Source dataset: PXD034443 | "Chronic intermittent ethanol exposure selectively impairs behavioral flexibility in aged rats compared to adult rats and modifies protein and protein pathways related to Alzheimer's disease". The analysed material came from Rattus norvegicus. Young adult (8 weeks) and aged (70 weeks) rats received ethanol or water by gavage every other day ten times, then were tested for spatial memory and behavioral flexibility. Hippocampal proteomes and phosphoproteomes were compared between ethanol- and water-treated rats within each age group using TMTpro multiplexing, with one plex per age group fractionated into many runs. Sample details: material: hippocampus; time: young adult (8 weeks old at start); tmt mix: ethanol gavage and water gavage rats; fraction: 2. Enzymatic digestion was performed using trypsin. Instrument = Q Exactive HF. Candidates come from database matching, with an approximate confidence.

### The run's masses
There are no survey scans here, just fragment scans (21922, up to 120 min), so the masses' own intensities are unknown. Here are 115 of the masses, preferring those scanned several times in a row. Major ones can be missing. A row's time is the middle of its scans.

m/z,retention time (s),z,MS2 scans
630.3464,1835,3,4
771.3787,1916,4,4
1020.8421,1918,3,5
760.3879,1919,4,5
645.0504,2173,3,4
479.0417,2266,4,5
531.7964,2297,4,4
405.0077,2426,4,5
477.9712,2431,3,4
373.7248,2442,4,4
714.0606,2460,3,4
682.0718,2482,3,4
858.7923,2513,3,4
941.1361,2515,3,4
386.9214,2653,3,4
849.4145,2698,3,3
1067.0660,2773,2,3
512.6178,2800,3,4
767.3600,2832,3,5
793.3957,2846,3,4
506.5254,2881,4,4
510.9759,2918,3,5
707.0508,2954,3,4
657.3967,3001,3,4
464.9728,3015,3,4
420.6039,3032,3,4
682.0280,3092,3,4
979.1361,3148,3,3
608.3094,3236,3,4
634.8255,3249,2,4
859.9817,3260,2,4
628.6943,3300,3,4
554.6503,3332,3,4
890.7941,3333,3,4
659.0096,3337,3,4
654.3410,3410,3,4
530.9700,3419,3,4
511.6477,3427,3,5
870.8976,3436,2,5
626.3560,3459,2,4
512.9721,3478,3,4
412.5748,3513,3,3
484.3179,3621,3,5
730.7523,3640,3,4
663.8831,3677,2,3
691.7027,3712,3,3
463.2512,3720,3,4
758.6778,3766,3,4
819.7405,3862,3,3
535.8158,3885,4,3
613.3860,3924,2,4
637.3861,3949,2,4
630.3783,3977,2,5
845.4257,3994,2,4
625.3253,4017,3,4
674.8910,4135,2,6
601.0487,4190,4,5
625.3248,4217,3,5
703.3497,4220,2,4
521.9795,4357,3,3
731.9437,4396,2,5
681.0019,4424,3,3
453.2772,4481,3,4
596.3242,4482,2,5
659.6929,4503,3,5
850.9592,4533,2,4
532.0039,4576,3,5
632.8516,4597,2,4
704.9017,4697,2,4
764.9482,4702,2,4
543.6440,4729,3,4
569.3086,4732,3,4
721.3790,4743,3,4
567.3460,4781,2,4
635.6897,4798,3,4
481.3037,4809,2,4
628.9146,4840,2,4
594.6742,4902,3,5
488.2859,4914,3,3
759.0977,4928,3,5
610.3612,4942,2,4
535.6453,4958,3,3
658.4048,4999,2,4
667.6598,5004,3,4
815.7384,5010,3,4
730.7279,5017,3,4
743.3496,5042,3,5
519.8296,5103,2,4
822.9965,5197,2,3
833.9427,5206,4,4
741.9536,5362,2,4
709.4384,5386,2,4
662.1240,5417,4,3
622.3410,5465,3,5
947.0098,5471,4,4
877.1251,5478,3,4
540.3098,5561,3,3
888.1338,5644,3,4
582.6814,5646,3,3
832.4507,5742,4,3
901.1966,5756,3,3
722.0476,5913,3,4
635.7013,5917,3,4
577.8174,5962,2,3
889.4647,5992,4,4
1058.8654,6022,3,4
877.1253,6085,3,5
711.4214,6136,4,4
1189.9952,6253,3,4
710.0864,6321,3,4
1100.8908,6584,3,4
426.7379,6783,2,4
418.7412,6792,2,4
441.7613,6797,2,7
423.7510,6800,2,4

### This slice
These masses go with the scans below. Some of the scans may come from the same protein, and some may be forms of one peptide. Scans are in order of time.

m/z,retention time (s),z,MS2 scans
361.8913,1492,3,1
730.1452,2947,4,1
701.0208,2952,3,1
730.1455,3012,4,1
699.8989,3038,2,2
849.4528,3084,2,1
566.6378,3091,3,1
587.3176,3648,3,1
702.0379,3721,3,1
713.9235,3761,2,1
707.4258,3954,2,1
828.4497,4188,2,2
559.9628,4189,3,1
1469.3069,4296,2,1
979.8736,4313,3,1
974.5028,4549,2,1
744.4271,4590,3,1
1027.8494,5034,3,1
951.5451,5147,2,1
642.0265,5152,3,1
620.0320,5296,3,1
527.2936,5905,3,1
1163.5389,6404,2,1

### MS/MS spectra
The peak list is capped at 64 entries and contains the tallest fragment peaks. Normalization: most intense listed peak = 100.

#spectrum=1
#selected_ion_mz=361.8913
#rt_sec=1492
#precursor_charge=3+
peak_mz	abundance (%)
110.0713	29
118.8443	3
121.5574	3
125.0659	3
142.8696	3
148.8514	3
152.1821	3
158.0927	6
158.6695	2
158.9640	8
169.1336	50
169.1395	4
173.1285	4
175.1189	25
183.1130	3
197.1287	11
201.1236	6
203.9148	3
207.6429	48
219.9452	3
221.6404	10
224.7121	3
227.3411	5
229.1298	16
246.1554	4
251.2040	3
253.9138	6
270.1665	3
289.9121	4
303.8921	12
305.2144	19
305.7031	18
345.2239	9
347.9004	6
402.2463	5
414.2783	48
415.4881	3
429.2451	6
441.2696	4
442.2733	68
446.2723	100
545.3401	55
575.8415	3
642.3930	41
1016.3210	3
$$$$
Hits: {"[TMTpro]-HPVTVAR": "99%"}
Annotation:
* 110.0713 = imm. H
* 158.0927 = y1-NH3
* 169.1336 = PV-CO internal
* 173.1285 = VT-CO internal
* 175.1189 = y1
* 183.1130 = VT-H2O internal
* 197.1287 = PV internal
* 201.1236 = VT internal
* 221.6404 = b1 2+
* 229.1298 = y2-NH3
* 246.1554 = y2
* 270.1665 = b2 2+
* 305.2144 = whole tag
* 345.2239 = y3
* 414.2783 = a1
* 429.2451 = y4-NH3
* 442.2733 = b1
* 446.2723 = y4
* 545.3401 = y5
* 642.3930 = y6

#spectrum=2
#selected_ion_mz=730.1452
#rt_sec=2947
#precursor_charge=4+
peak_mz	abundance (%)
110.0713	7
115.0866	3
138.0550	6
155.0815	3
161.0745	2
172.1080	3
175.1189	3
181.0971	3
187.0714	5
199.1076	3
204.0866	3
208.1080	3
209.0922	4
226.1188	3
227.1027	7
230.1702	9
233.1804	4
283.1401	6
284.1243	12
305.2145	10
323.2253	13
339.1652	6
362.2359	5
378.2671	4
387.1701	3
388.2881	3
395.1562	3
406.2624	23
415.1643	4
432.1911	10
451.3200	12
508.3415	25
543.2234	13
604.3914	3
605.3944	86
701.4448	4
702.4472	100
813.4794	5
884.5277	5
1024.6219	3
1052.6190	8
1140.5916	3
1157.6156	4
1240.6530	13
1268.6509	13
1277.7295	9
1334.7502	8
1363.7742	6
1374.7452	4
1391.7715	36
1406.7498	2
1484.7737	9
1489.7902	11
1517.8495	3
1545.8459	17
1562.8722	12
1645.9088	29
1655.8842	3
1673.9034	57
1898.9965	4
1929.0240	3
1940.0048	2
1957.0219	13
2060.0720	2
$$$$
Hits: {"[TMTpro]-TPPQRPAPQGGPGQPQ[Deamidated]GMQPPGK[TMTpro]": "65%", "[TMTpro]-TPPQRPAPQGGPGQPQGMQ[Deamidated]PPGK[TMTpro]": "25%"}
Annotation (first sequence):
* 155.0815 = GP internal
* 187.0714 = Q[Deamidated]G internal
* 199.1076 = PQ[Deamidated]-CO internal
* 226.1188 = PQ internal
* 227.1027 = PQ[Deamidated] internal
* 283.1401 = PQG internal
* 284.1243 = PQ[Deamidated]G internal
* 305.2145 = whole tag
* 378.2671 = a1
* 406.2624 = b1
* 415.1643 = PQ[Deamidated]GM internal
* 451.3200 = y1
* 508.3415 = y2
* 543.2234 = PQ[Deamidated]GMQ internal
* 605.3944 = y3
* 702.4472 = y4
* 813.4794 = y5-NH3
* 884.5277 = b5
* 1024.6219 = a7
* 1052.6190 = b7
* 1277.7295 = b9
* 1334.7502 = b10
* 1363.7742 = a11
* 1374.7452 = b11-NH3
* 1391.7715 = b11
* 1517.8495 = a13
* 1545.8459 = b13
* 1645.9088 = a14
* 1655.8842 = b14-H2O
* 1673.9034 = b14
* 1929.0240 = a17
* 1940.0048 = b17-NH3
* 1957.0219 = b17

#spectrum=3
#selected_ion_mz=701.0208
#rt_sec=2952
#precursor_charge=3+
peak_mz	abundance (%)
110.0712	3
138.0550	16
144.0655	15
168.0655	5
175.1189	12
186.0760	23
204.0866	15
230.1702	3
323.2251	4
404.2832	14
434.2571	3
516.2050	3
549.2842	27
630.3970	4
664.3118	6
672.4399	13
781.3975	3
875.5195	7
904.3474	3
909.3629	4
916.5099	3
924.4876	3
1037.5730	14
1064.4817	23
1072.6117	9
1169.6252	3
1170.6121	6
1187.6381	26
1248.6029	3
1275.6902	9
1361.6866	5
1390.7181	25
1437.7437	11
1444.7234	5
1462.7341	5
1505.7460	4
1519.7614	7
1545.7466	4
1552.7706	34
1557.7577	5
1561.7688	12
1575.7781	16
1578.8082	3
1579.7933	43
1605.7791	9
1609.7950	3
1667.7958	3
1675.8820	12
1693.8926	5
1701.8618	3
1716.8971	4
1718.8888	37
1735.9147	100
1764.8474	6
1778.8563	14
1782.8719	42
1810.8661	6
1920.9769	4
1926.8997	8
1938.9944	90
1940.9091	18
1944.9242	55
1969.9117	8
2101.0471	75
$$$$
Hits: {"[TMTpro]-EDDREDIALT[Glycan:O-HexNAc1Hex1]VR": "90%"}
Annotation:
* 138.0550 = oxonium HexNAc fragment
* 144.0655 = oxonium HexNAc fragment
* 168.0655 = oxonium HexNAc-2H2O
* 175.1189 = y1
* 186.0760 = oxonium HexNAc-H2O
* 204.0866 = oxonium HexNAc
* 434.2571 = b1
* 516.2050 = DDRE internal
* 549.2842 = b2
* 664.3118 = b3
* 672.4399 = y6
* 781.3975 = b11 2+
* 916.5099 = y8
* 1064.4817 = b6
* 1072.6117 = y9
* 1169.6252 = y10-H2O
* 1170.6121 = y10-NH3
* 1187.6381 = y10
* 1248.6029 = b8
* 1361.6866 = b9
* 1444.7234 = b10-H2O
* 1462.7341 = b10
* 1735.9147 = Y0
* 1938.9944 = Y1
* 2101.0471 = precursor

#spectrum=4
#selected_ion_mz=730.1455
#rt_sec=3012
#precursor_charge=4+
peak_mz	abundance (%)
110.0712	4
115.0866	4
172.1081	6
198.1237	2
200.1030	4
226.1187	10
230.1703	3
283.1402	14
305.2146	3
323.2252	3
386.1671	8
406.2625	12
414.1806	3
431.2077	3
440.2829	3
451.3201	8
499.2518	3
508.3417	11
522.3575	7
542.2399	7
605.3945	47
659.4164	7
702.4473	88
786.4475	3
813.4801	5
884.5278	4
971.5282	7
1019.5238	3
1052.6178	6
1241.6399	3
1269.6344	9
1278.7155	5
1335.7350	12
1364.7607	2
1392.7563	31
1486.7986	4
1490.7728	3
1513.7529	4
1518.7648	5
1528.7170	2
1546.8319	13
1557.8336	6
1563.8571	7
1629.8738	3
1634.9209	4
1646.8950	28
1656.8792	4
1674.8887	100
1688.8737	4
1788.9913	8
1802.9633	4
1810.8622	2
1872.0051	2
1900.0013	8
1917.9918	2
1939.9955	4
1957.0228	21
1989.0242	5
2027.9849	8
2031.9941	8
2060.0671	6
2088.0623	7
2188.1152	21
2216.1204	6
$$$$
Hits: {"[TMTpro]-TPPQRPAPQ[Deamidated]GGPGQPQGMQPPGK[TMTpro]": "98%"}
Annotation:
* 198.1237 = PQ-CO internal
* 226.1187 = PQ internal
* 283.1402 = PGQ internal
* 305.2146 = whole tag
* 406.2625 = b1
* 414.1806 = PQGM internal
* 451.3201 = y1
* 508.3417 = y2
* 542.2399 = PQGMQ internal
* 605.3945 = y3
* 702.4473 = y4
* 813.4801 = y5-NH3
* 884.5278 = b5
* 1052.6178 = b7
* 1278.7155 = b9
* 1335.7350 = b10
* 1364.7607 = a11
* 1392.7563 = b11
* 1546.8319 = b13
* 1646.8950 = a14
* 1656.8792 = b14-H2O
* 1674.8887 = b14
* 1872.0051 = a16
* 1900.0013 = b16
* 1939.9955 = b17-NH3
* 1957.0228 = b17
* 2060.0671 = a18
* 2088.0623 = b18
* 2188.1152 = a19
* 2216.1204 = b19

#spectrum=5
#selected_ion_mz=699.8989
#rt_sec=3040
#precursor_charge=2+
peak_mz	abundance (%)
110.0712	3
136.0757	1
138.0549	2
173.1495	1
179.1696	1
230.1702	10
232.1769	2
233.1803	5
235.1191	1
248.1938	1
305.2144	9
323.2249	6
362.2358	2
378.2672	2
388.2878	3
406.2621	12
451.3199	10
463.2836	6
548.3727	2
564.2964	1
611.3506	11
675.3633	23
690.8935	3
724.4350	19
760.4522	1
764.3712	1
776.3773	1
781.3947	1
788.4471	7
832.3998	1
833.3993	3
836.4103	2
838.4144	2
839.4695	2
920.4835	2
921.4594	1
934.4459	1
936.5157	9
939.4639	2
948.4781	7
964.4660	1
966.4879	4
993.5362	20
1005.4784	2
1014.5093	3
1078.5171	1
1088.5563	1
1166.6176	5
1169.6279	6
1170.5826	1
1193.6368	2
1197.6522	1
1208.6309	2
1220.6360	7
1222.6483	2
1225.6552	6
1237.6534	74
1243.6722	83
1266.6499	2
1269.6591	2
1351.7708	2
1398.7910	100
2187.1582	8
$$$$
Hits: {"[TMTpro]-TGPDLC[Carbamidomethyl]K[TMTpro]": "99%"}
Annotation:
* 305.2144 = whole tag
* 378.2672 = a1
* 406.2621 = b1
* 451.3199 = y1
* 463.2836 = b2
* 611.3506 = y2
* 675.3633 = b4
* 690.8935 = precursor-H2O 2+
* 724.4350 = y3
* 760.4522 = a5
* 788.4471 = b5
* 839.4695 = y4
* 920.4835 = a6
* 936.5157 = y5
* 948.4781 = b6
* 993.5362 = y6
* 1398.7910 = precursor

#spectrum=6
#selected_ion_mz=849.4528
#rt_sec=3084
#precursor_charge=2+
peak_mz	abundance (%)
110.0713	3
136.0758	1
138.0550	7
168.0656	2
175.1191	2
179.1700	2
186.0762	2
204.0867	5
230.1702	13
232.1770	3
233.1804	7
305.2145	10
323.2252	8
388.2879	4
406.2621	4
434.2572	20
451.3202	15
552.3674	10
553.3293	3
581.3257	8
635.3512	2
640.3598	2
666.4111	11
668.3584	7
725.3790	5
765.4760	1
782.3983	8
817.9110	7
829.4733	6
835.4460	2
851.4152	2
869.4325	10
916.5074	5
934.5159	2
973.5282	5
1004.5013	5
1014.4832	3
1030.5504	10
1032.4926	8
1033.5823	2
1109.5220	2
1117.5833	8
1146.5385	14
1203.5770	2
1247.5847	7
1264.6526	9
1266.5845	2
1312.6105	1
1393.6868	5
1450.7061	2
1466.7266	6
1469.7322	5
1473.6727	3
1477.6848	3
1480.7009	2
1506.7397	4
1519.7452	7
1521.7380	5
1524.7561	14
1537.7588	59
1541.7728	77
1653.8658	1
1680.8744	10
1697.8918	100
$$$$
Hits: {"[TMTpro]-EFSGGSYNTK[TMTpro]": "99%"}
Annotation:
* 136.0758 = imm. Y
* 305.2145 = whole tag
* 406.2621 = a1
* 434.2572 = b1
* 451.3202 = y1
* 552.3674 = y2
* 553.3293 = a2
* 581.3257 = b2
* 640.3598 = a3
* 666.4111 = y3
* 668.3584 = b3
* 725.3790 = b4
* 782.3983 = b5
* 829.4733 = y4
* 851.4152 = b6-H2O
* 869.4325 = b6
* 916.5074 = y5
* 973.5282 = y6
* 1004.5013 = a7
* 1014.4832 = b7-H2O
* 1030.5504 = y7
* 1032.4926 = b7
* 1117.5833 = y8
* 1146.5385 = b8
* 1247.5847 = b9
* 1264.6526 = y9
* 1697.8918 = precursor

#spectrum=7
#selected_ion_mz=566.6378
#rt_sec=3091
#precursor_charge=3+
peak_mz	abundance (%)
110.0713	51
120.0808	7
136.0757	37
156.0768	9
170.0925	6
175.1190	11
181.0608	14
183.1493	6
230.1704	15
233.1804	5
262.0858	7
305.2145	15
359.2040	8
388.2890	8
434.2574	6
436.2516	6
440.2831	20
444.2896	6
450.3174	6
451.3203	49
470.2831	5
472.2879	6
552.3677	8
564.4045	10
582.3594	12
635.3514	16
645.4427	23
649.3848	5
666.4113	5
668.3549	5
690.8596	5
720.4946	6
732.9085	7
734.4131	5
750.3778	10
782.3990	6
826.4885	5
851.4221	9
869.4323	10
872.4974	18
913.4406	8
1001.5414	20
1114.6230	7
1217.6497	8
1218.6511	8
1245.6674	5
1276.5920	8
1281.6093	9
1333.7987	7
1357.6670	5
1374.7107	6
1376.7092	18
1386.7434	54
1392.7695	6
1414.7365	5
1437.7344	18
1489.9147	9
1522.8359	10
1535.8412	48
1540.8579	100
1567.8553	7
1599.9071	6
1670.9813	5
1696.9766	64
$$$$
Same neutral mass as scan 6, in a different charge state and at about the same time. Recurring here: that scan's b1, b3, b5, b6, y1, y2 and y3.
Hits: {"[TMTpro]-EFSGGSYNTK[TMTpro]": "99%"}
Annotation:
* 120.0808 = imm. F
* 136.0757 = imm. Y
* 305.2145 = whole tag
* 434.2574 = b1
* 451.3203 = y1
* 552.3677 = y2
* 649.3848 = y3-NH3
* 666.4113 = y3
* 668.3549 = b3
* 782.3990 = b5
* 851.4221 = b6-H2O
* 869.4323 = b6

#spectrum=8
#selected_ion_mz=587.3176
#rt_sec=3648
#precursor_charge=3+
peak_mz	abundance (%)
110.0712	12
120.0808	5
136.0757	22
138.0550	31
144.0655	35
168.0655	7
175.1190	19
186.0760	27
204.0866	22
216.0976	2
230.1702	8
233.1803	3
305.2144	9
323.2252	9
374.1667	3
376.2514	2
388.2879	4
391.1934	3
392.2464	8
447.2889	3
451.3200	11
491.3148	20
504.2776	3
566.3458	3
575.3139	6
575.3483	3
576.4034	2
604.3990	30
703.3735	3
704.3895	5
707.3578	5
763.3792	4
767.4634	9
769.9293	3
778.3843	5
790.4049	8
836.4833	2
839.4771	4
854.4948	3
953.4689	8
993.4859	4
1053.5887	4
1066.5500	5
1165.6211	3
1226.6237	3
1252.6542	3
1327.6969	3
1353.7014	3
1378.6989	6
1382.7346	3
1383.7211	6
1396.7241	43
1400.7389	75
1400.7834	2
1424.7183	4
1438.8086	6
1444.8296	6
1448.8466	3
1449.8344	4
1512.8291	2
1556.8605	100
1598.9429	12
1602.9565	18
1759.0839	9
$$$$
Hits: {"[TMTpro]-SVIYSQAITDR plus O-linked sugar of composition HexNAc1 (+203.079 Da), site not determined": "90%"}
Annotation:
* 136.0757 = imm. Y
* 138.0550 = oxonium HexNAc fragment
* 144.0655 = oxonium HexNAc fragment
* 168.0655 = oxonium HexNAc-2H2O
* 175.1190 = y1
* 186.0760 = oxonium HexNAc-H2O
* 204.0866 = oxonium HexNAc
* 216.0976 = SQ internal
* 305.2144 = whole tag
* 374.1667 = y3-NH3
* 391.1934 = y3
* 392.2464 = b1
* 491.3148 = b2
* 504.2776 = y4
* 575.3139 = y5
* 576.4034 = a3
* 604.3990 = b3
* 703.3735 = y6
* 767.4634 = b4
* 790.4049 = y7
* 836.4833 = b5-H2O
* 854.4948 = b5
* 953.4689 = y8
* 1053.5887 = b7
* 1066.5500 = y9
* 1165.6211 = y10
* 1556.8605 = Y0

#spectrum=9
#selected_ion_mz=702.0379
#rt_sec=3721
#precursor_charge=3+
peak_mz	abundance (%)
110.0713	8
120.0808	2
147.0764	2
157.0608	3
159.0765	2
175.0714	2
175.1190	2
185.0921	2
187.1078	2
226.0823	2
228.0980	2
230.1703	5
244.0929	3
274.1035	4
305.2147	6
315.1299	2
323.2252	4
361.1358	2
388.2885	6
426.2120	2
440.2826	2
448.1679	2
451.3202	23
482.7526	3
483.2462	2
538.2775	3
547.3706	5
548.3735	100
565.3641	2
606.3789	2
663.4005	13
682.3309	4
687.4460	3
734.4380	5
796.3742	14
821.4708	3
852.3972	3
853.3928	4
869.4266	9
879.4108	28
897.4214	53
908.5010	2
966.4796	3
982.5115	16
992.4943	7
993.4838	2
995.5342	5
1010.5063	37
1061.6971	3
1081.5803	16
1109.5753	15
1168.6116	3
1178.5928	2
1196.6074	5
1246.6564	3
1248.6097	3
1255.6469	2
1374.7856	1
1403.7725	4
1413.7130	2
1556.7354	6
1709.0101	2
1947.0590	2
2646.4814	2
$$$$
Hits: {"RFSFSGNTLVSSSADPK[TMTpro]": "99%"}
Annotation:
* 120.0808 = imm. F
* 147.0764 = SS-CO internal
* 157.0608 = SS-H2O internal
* 159.0765 = SA internal
* 175.0714 = SS internal
* 187.1078 = VS internal
* 274.1035 = SAD internal
* 305.2147 = whole tag
* 361.1358 = SSAD internal
* 451.3202 = y1
* 538.2775 = b4
* 548.3735 = y2
* 663.4005 = y3
* 682.3309 = b6
* 734.4380 = y4
* 796.3742 = b7
* 821.4708 = y5
* 869.4266 = a8
* 879.4108 = b8-H2O
* 897.4214 = b8
* 908.5010 = y6
* 982.5115 = a9
* 992.4943 = b9-H2O
* 993.4838 = b9-NH3
* 995.5342 = y7
* 1010.5063 = b9
* 1081.5803 = a10
* 1109.5753 = b10
* 1168.6116 = a11
* 1178.5928 = b11-H2O
* 1196.6074 = b11
* 1556.7354 = b15

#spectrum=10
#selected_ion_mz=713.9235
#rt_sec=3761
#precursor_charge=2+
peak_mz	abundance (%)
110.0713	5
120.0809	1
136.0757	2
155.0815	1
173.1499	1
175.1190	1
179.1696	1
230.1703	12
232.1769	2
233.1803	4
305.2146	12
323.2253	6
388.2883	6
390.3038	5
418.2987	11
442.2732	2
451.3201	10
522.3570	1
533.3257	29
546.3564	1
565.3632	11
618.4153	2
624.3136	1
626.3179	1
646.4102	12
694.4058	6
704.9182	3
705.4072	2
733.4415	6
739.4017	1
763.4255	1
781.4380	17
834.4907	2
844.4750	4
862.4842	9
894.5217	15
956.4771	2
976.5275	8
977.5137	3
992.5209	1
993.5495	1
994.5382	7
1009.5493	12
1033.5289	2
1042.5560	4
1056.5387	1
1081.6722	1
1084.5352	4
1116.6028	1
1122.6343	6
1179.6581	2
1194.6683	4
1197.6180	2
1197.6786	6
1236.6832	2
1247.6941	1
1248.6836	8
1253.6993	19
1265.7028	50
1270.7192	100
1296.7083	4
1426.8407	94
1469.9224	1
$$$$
Hits: {"[TMTpro]-LDISENK[TMTpro]": "50%", "[TMTpro]-LDLSENK[TMTpro]": "50%"}
Annotation (first sequence):
* 305.2146 = whole tag
* 390.3038 = a1
* 418.2987 = b1
* 451.3201 = y1
* 533.3257 = b2
* 565.3632 = y2
* 618.4153 = a3
* 646.4102 = b3
* 694.4058 = y3
* 704.9182 = precursor-H2O 2+
* 705.4072 = precursor-NH3 2+
* 733.4415 = b4
* 763.4255 = y4-H2O
* 781.4380 = y4
* 834.4907 = a5
* 844.4750 = b5-H2O
* 862.4842 = b5
* 894.5217 = y5
* 976.5275 = b6
* 992.5209 = y6-NH3
* 1009.5493 = y6
* 1426.8407 = precursor

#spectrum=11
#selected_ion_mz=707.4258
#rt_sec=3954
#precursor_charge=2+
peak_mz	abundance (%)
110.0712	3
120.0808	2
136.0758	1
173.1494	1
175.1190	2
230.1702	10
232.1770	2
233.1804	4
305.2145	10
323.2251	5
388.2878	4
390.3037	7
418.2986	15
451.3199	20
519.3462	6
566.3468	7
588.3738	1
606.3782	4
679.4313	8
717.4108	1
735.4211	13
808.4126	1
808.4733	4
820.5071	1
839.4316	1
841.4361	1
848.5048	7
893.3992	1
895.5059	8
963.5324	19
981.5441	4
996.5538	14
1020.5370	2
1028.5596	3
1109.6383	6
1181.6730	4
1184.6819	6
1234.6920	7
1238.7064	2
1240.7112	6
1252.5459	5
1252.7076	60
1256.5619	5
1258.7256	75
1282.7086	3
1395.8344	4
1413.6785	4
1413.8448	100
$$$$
Hits: {"[TMTpro]-LTSELDK[TMTpro]": "99%"}
Annotation:
* 305.2145 = whole tag
* 390.3037 = a1
* 418.2986 = b1
* 451.3199 = y1
* 519.3462 = b2
* 566.3468 = y2
* 588.3738 = b3-H2O
* 606.3782 = b3
* 679.4313 = y3
* 717.4108 = b4-H2O
* 735.4211 = b4
* 808.4733 = y4
* 820.5071 = a5
* 848.5048 = b5
* 895.5059 = y5
* 963.5324 = b6
* 996.5538 = y6
* 1413.8448 = precursor

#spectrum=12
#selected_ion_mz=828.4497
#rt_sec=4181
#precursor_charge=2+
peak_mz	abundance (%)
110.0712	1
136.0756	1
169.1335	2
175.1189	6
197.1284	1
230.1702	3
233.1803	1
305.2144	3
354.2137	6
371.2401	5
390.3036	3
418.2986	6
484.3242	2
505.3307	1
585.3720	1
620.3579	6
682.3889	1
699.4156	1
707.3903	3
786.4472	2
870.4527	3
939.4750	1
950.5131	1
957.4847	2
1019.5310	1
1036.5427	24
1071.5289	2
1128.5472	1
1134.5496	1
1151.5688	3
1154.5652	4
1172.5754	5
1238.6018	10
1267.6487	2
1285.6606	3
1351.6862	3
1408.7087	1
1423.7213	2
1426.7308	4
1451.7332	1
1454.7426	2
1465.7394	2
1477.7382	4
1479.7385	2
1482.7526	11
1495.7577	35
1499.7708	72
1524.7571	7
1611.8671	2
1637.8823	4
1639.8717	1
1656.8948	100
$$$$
Hits: {"[TMTpro]-LSDSYSNTLPVR": "99%"}
Annotation:
* 136.0756 = imm. Y
* 175.1189 = y1
* 305.2144 = whole tag
* 354.2137 = y3-NH3
* 371.2401 = y3
* 390.3036 = a1
* 418.2986 = b1
* 484.3242 = y4
* 505.3307 = b2
* 585.3720 = y5
* 620.3579 = b3
* 682.3889 = y6-NH3
* 699.4156 = y6
* 707.3903 = b4
* 786.4472 = y7
* 870.4527 = b5
* 939.4750 = b6-H2O
* 957.4847 = b6
* 1036.5427 = y9
* 1071.5289 = b7
* 1134.5496 = y10-NH3
* 1151.5688 = y10
* 1154.5652 = b8-H2O
* 1172.5754 = b8
* 1238.6018 = y11
* 1267.6487 = b9-H2O
* 1285.6606 = b9

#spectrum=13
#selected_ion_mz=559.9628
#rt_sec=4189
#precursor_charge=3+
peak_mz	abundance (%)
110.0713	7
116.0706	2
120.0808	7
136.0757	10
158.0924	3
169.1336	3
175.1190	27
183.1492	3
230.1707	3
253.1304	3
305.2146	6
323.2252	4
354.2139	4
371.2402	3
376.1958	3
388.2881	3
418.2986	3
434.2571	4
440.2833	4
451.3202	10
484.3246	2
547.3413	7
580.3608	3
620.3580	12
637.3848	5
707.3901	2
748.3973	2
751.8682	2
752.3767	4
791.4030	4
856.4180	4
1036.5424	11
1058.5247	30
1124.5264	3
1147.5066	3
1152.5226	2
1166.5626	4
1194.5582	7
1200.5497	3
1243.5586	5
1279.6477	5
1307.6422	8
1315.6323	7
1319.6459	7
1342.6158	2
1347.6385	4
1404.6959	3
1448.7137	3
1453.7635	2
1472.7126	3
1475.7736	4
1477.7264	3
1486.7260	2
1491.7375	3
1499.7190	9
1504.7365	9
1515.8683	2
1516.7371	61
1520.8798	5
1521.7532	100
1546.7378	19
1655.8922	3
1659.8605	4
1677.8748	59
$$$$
Hits: unknown

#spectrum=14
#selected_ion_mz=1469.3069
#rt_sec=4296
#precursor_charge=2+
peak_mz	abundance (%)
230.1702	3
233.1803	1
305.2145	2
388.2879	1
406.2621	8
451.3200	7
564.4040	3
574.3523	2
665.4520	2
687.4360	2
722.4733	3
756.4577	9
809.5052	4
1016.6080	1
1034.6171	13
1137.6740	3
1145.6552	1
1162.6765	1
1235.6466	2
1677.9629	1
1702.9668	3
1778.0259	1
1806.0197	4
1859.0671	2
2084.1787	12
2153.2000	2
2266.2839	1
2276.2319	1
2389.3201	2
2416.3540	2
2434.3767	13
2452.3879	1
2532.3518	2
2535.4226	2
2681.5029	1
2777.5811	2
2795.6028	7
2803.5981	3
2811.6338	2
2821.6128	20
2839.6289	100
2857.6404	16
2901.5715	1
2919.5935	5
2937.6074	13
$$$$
Hits: {"[TMTpro]-TPALS[Phospho]PQRPLTTQQPQSGTLK[TMTpro]": "99%"}
Annotation:
* 305.2145 = whole tag
* 406.2621 = b1
* 451.3200 = y1
* 564.4040 = y2
* 574.3523 = b3
* 665.4520 = y3
* 687.4360 = b4
* 722.4733 = y4
* 756.4577 = b5-H3PO4
* 809.5052 = y5
* 1016.6080 = y7-H2O
* 1034.6171 = y7
* 1137.6740 = b8-H3PO4
* 1145.6552 = y8-NH3
* 1162.6765 = y8
* 1235.6466 = b8
* 1677.9629 = b13-H3PO4
* 1702.9668 = y13
* 1806.0197 = b14-H3PO4
* 1859.0671 = y14
* 2084.1787 = y16
* 2153.2000 = y17-H3PO4
* 2266.2839 = y18-H3PO4
* 2276.2319 = b19-H3PO4
* 2389.3201 = b20-H3PO4
* 2434.3767 = y20-H3PO4
* 2532.3518 = y20
* 2937.6074 = precursor

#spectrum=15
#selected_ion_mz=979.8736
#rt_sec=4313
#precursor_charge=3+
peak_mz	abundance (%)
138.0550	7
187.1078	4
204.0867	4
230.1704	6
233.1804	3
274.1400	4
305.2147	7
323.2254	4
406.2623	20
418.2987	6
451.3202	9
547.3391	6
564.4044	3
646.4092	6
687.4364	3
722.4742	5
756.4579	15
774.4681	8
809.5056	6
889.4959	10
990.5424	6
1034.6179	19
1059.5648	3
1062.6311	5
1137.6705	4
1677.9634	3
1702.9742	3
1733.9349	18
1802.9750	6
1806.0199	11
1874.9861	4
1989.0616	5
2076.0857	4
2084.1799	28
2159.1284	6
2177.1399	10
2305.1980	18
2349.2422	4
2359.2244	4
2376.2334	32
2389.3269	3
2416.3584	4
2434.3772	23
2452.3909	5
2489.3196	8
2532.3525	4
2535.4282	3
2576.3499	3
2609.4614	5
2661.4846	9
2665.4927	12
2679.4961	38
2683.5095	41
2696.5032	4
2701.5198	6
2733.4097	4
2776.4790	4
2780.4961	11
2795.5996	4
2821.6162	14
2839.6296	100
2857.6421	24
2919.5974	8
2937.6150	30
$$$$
Same neutral mass as scan 14, at another charge and at about the same time. Recurring here: scan 14's y1, y2, y4, y5, y7, y13, y16 and y20.
Hits: {"[TMTpro]-TPALS[Phospho]PQRPLTTQQPQSGTLK[TMTpro]": "90%"}
Annotation:
* 305.2147 = whole tag
* 406.2623 = b1
* 451.3202 = y1
* 564.4044 = y2
* 687.4364 = b4
* 722.4742 = y4
* 756.4579 = b5-H3PO4
* 809.5056 = y5
* 1034.6179 = y7
* 1137.6705 = b8-H3PO4
* 1677.9634 = b13-H3PO4
* 1702.9742 = y13
* 1806.0199 = b14-H3PO4
* 2084.1799 = y16
* 2389.3269 = b20-H3PO4
* 2434.3772 = y20-H3PO4
* 2532.3525 = y20
* 2937.6150 = precursor

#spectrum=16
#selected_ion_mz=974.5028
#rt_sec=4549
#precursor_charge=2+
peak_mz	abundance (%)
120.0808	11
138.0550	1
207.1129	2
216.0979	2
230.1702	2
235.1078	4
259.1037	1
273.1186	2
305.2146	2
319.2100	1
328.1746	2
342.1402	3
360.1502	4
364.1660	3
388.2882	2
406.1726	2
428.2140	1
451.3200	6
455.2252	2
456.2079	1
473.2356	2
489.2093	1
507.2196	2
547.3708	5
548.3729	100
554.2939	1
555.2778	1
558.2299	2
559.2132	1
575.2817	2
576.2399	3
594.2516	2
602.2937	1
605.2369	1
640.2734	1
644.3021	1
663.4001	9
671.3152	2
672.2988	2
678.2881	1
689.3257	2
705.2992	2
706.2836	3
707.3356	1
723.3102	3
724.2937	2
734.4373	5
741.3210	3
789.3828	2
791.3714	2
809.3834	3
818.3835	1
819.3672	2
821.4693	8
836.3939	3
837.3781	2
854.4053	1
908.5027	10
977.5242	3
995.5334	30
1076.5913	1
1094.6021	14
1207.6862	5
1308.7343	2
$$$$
Relative to scan 9, this peptide measures about 156.10 Da lighter. Recurring here: that scan's y1, y2, y3, y4, y5, y6 and y7. Moved by the same mass: scan 9's b7 to 640.2734 (b6 here), b8 to 741.3210 (b7 here), b9 to 854.4053 (b8 here).
Hits: {"FSFSGNTLVSSSADPK[TMTpro]": "99%"}
Annotation:
* 120.0808 = imm. F
* 207.1129 = a2
* 216.0979 = NT internal
* 235.1078 = b2
* 259.1037 = SGN internal
* 273.1186 = GNT internal
* 305.2146 = whole tag
* 360.1502 = SGNT internal
* 364.1660 = b3-H2O
* 406.1726 = FSGN internal
* 451.3200 = y1
* 548.3729 = y2
* 640.2734 = b6
* 663.4001 = y3
* 723.3102 = b7-H2O
* 724.2937 = b7-NH3
* 734.4373 = y4
* 741.3210 = b7
* 821.4693 = y5
* 836.3939 = b8-H2O
* 837.3781 = b8-NH3
* 854.4053 = b8
* 908.5027 = y6
* 977.5242 = y7-H2O
* 995.5334 = y7
* 1076.5913 = y8-H2O
* 1094.6021 = y8
* 1207.6862 = y9
* 1308.7343 = y10

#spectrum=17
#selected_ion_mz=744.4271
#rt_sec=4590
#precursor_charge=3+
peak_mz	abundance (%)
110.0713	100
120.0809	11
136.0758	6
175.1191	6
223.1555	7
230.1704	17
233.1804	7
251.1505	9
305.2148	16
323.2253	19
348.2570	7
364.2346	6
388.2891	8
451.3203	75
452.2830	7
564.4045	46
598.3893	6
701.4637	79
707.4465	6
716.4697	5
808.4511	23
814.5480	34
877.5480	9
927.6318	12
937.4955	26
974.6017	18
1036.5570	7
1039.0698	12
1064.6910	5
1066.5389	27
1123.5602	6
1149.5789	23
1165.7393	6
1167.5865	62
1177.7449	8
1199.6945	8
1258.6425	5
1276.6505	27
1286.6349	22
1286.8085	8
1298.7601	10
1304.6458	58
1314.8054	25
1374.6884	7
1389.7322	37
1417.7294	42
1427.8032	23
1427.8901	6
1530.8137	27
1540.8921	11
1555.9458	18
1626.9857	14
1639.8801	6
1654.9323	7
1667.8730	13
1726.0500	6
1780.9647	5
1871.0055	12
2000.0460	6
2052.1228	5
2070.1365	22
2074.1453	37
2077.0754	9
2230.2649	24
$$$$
Hits: {"[TMTpro]-FQDIEETHLIHIK[TMTpro]": "99%"}
Annotation:
* 110.0713 = imm. H
* 120.0809 = imm. F
* 223.1555 = HL-CO internal
* 251.1505 = HL internal
* 305.2148 = whole tag
* 364.2346 = HLI internal
* 451.3203 = y1
* 452.2830 = b1
* 564.4045 = y2
* 701.4637 = y3
* 808.4511 = b4
* 814.5480 = y4
* 927.6318 = y5
* 937.4955 = b5
* 1064.6910 = y6
* 1066.5389 = b6
* 1149.5789 = b7-H2O
* 1165.7393 = y7
* 1167.5865 = b7
* 1276.6505 = a8
* 1286.6349 = b8-H2O
* 1304.6458 = b8
* 1389.7322 = a9
* 1417.7294 = b9
* 1530.8137 = b10
* 1639.8801 = a11
* 1667.8730 = b11
* 1780.9647 = b12

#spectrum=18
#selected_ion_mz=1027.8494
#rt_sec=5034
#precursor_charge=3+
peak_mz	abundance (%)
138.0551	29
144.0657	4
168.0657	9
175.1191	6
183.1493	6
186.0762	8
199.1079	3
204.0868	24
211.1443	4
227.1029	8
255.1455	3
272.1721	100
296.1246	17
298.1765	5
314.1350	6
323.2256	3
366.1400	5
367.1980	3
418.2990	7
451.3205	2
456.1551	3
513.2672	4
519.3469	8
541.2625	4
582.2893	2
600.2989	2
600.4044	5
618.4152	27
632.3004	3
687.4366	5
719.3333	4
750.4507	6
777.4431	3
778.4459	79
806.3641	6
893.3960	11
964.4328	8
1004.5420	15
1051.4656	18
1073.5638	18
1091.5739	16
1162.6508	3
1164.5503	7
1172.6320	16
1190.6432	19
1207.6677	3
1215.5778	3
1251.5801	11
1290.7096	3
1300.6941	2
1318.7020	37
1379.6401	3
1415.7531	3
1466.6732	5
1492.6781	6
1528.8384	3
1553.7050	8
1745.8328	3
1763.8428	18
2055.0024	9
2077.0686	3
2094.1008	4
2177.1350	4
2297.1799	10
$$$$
Hits: {"[TMTpro]-LTVC[Carbamidomethyl]PESVQPLSSQSLSASSSTGSDPR": "99%"}
Annotation:
* 175.1191 = y1
* 183.1493 = PL-CO internal
* 199.1079 = PE-CO internal
* 211.1443 = PL internal
* 227.1029 = PE internal
* 255.1455 = y2-NH3
* 272.1721 = y2
* 296.1246 = PES-H2O internal
* 298.1765 = PLS internal
* 314.1350 = PES internal
* 418.2990 = b1
* 513.2672 = PLSSQ internal
* 519.3469 = b2
* 541.2625 = PESVQ internal
* 600.2989 = PLSSQS internal
* 600.4044 = b3-H2O
* 618.4152 = b3
* 632.3004 = y6
* 719.3333 = y7
* 750.4507 = a4
* 778.4459 = b4
* 806.3641 = y8
* 893.3960 = y9
* 964.4328 = y10
* 1004.5420 = b6
* 1051.4656 = y11
* 1073.5638 = b7-H2O
* 1091.5739 = b7
* 1162.6508 = a8
* 1164.5503 = y12
* 1172.6320 = b8-H2O
* 1190.6432 = b8
* 1251.5801 = y13
* 1290.7096 = a9
* 1300.6941 = b9-H2O
* 1318.7020 = b9
* 1379.6401 = y14
* 1415.7531 = b10
* 1466.6732 = y15
* 1528.8384 = b11
* 1553.7050 = y16
* 1745.8328 = y18-H2O
* 1763.8428 = y18

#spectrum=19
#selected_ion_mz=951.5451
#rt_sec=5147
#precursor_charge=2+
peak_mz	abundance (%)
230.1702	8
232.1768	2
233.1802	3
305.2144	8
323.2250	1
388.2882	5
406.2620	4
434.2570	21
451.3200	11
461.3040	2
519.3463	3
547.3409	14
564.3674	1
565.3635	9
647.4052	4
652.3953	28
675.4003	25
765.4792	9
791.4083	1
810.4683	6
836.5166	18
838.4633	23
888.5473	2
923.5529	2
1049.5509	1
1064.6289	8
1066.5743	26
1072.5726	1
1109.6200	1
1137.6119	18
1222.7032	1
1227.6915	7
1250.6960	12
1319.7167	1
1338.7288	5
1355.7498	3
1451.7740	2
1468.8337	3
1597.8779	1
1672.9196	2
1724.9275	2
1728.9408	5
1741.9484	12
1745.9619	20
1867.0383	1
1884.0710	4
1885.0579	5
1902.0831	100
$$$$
Hits: {"[TMTpro]-ELQYIDAISNK[TMTpro]": "99%"}
Annotation:
* 305.2144 = whole tag
* 406.2620 = a1
* 434.2570 = b1
* 451.3200 = y1
* 519.3463 = a2
* 547.3409 = b2
* 565.3635 = y2
* 647.4052 = a3
* 652.3953 = y3
* 675.4003 = b3
* 765.4792 = y4
* 810.4683 = a4
* 836.5166 = y5
* 838.4633 = b4
* 1049.5509 = b6-NH3
* 1064.6289 = y7
* 1066.5743 = b6
* 1109.6200 = a7
* 1137.6119 = b7
* 1222.7032 = a8
* 1227.6915 = y8
* 1250.6960 = b8
* 1319.7167 = b9-H2O
* 1338.7288 = y9-NH3
* 1355.7498 = y9
* 1451.7740 = b10
* 1468.8337 = y10
* 1902.0831 = precursor

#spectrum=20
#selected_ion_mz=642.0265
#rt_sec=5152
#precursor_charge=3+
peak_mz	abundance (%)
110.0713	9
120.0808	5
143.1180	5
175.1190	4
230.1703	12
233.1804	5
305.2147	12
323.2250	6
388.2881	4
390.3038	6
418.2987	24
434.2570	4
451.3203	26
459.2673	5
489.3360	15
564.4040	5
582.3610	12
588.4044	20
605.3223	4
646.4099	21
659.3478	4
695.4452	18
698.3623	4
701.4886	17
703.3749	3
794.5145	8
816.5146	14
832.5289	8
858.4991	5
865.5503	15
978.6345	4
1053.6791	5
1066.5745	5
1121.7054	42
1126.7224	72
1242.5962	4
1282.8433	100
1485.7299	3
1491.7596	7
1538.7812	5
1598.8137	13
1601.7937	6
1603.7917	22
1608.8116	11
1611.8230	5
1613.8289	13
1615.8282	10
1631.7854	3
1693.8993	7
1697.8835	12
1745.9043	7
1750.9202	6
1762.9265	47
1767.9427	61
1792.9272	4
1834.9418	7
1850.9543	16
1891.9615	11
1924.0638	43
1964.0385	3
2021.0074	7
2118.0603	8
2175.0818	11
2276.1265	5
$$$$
Hits: unassigned

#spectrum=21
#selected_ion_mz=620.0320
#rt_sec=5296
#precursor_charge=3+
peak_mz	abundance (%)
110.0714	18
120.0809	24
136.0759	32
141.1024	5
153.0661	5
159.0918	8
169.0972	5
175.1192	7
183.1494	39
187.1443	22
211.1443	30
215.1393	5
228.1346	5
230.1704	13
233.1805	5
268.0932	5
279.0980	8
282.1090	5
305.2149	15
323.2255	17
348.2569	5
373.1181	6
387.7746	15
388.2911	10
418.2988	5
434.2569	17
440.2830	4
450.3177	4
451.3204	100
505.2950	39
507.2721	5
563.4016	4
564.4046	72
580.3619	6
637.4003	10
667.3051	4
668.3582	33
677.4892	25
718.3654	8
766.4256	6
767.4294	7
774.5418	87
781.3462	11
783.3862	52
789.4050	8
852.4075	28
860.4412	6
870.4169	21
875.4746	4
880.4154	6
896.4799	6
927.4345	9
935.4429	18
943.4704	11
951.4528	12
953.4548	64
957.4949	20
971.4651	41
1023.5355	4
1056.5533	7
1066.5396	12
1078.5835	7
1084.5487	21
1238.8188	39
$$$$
Hits: {"[TMTpro]-EAYDSTLPLIK[TMTpro]": "99%"}
Annotation:
* 136.0759 = imm. Y
* 183.1494 = LP-CO internal
* 187.1443 = TL-CO internal
* 211.1443 = LP internal
* 215.1393 = TL internal
* 279.0980 = YD internal
* 305.2149 = whole tag
* 387.7746 = y4 2+
* 434.2569 = b1
* 451.3204 = y1
* 505.2950 = b2
* 564.4046 = y2
* 668.3582 = b3
* 677.4892 = y3
* 774.5418 = y4
* 783.3862 = b4
* 852.4075 = b5-H2O
* 870.4169 = b5
* 943.4704 = a6
* 953.4548 = b6-H2O
* 971.4651 = b6
* 1056.5533 = a7
* 1066.5396 = b7-H2O
* 1084.5487 = b7

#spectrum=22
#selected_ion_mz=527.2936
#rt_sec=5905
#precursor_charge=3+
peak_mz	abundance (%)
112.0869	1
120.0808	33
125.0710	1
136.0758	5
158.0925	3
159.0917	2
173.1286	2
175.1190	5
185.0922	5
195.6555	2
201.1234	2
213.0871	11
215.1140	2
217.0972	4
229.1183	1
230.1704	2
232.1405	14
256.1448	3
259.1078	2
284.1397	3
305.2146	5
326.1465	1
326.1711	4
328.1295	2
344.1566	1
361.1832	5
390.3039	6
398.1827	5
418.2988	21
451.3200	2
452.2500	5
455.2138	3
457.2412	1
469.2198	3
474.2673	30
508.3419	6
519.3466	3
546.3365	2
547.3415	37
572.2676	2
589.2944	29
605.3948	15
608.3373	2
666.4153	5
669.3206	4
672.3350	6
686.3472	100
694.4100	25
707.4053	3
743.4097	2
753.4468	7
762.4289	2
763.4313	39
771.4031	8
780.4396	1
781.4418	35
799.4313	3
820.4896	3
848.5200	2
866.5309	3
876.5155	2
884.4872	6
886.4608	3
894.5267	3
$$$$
Hits: {"[TMTpro]-IEFSLPDLEGR": "99%"}
Annotation:
* 112.0869 = imm. R-NH3
* 120.0808 = imm. F
* 158.0925 = y1-NH3
* 173.1286 = SL-CO internal
* 175.1190 = y1
* 185.0922 = PD-CO internal
* 201.1234 = SL internal
* 213.0871 = PD internal
* 215.1140 = y2-NH3
* 229.1183 = DL internal
* 232.1405 = y2
* 305.2146 = whole tag
* 326.1711 = LPD internal
* 344.1566 = y3-NH3
* 361.1832 = y3
* 390.3039 = a1
* 418.2988 = b1
* 455.2138 = PDLE internal
* 457.2412 = y4-NH3
* 474.2673 = y4
* 519.3466 = a2
* 547.3415 = b2
* 572.2676 = y5-NH3
* 589.2944 = y5
* 666.4153 = a3
* 669.3206 = y6-NH3
* 686.3472 = y6
* 694.4100 = b3
* 753.4468 = a4
* 763.4313 = b4-H2O
* 781.4418 = b4
* 799.4313 = y7
* 866.5309 = a5
* 876.5155 = b5-H2O
* 886.4608 = y8
* 894.5267 = b5

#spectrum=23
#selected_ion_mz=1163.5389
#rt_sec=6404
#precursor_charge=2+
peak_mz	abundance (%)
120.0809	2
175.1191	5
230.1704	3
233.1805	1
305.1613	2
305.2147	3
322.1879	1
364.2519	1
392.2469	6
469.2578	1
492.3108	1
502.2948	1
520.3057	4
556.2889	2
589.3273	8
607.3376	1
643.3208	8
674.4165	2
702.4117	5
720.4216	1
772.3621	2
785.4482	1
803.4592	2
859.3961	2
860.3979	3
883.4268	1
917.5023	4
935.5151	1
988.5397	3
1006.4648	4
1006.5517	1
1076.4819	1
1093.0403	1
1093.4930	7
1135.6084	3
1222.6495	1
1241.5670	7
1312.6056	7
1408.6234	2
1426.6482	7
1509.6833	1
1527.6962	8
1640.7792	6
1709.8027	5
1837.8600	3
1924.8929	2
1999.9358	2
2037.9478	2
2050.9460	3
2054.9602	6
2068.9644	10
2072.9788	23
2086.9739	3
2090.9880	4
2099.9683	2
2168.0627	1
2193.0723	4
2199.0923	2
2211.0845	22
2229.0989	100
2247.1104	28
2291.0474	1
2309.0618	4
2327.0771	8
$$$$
Hits: {"[TMTpro]-SQSLT[Phospho]NAFSFSESSFFR": "80%", "[TMTpro]-SQS[Phospho]LTNAFSFSESSFFR": "15%"}
Annotation (first sequence):
* 120.0809 = imm. F
* 175.1191 = y1
* 305.1613 = y2-NH3
* 305.2147 = whole tag
* 322.1879 = y2
* 364.2519 = a1
* 392.2469 = b1
* 469.2578 = y3
* 492.3108 = a2
* 502.2948 = b2-H2O
* 520.3057 = b2
* 556.2889 = y4
* 589.3273 = b3-H2O
* 607.3376 = b3
* 643.3208 = y5
* 702.4117 = b4-H2O
* 720.4216 = b4
* 772.3621 = y6
* 803.4592 = b5-H3PO4
* 859.3961 = y7
* 883.4268 = b5-H2O
* 917.5023 = b6-H3PO4
* 988.5397 = b7-H3PO4
* 1006.4648 = y8
* 1093.4930 = y9
* 1135.6084 = b8-H3PO4
* 1222.6495 = b9-H3PO4
* 1408.6234 = y12-NH3

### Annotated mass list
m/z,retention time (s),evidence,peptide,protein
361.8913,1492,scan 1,[TMTpro]-HPVTVAR,Vcan
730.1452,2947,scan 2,[TMTpro]-TPPQRPAPQGGPGQPQ[Deamidated]GMQPPGK[TMTpro] (site uncertain),Syn2
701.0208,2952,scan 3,[TMTpro]-EDDREDIALT[Glycan:O-HexNAc1Hex1]VR,Vcan
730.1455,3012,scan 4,[TMTpro]-TPPQRPAPQ[Deamidated]GGPGQPQGMQPPGK[TMTpro],Syn2
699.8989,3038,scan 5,[TMTpro]-TGPDLC[Carbamidomethyl]K[TMTpro],Vcan
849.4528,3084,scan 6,[TMTpro]-EFSGGSYNTK[TMTpro],Cdc42bpa
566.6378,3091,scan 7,[TMTpro]-EFSGGSYNTK[TMTpro],Cdc42bpa
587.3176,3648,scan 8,[TMTpro]-SVIYSQAITDR + O-linked sugar of composition HexNAc1 (+203.079 Da) (site open),Vcan
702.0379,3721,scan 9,RFSFSGNTLVSSSADPK[TMTpro],Ganab
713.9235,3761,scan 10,[TMTpro]-LDISENK[TMTpro] (I or L uncertain),Lingo1
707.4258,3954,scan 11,[TMTpro]-LTSELDK[TMTpro],Cdc42bpa
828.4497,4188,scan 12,[TMTpro]-LSDSYSNTLPVR,Baiap2
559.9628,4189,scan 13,unassigned,-
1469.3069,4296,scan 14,[TMTpro]-TPALS[Phospho]PQRPLTTQQPQSGTLK[TMTpro],Syn2
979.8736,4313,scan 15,[TMTpro]-TPALS[Phospho]PQRPLTTQQPQSGTLK[TMTpro],Syn2
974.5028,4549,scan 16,FSFSGNTLVSSSADPK[TMTpro],Ganab
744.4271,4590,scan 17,[TMTpro]-FQDIEETHLIHIK[TMTpro],Fcho2
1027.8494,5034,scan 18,[TMTpro]-LTVC[Carbamidomethyl]PESVQPLSSQSLSASSSTGSDPR,Cspg4
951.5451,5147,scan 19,[TMTpro]-ELQYIDAISNK[TMTpro],Baiap2
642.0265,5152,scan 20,unassigned,-
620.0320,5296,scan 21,[TMTpro]-EAYDSTLPLIK[TMTpro],Cdc42bpa
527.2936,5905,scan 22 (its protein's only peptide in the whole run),[TMTpro]-IEFSLPDLEGR,Psmc2 (rests on one peptide)
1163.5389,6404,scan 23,[TMTpro]-SQSLT[Phospho]NAFSFSESSFFR (site uncertain),Syn2

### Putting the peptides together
- Scans 1, 3, 5 and 8: 4 peptides of Versican core protein (Vcan, D3Z9N6). These scans cover residues 306-312, 412-422, 559-570 and 1313-1319 of its 1621 residues.
- Scans 2, 4, 14, 15 and 23: 3 peptides of Synapsin-2 (Syn2, Q63537). These scans cover residues 422-442, 449-471 and 544-560 of its 586 residues.
- Scans 6, 7, 11 and 21: 3 peptides of Serine/threonine-protein kinase MRCK alpha (Cdc42bpa, O54874). These scans cover residues 779-785, 1218-1228 and 1649-1658 of its 1732 residues.
- Scans 9 and 16: 2 peptides of Glucosidase II alpha subunit (Ganab, D3ZAN3). These scans cover residues 886-902 of its 966 residues.
- Scans 12 and 19: 2 peptides of BAR/IMD domain-containing adapter protein 2 (Baiap2, Q6GMN2). These scans cover residues 161-171 and 334-345 of its 535 residues.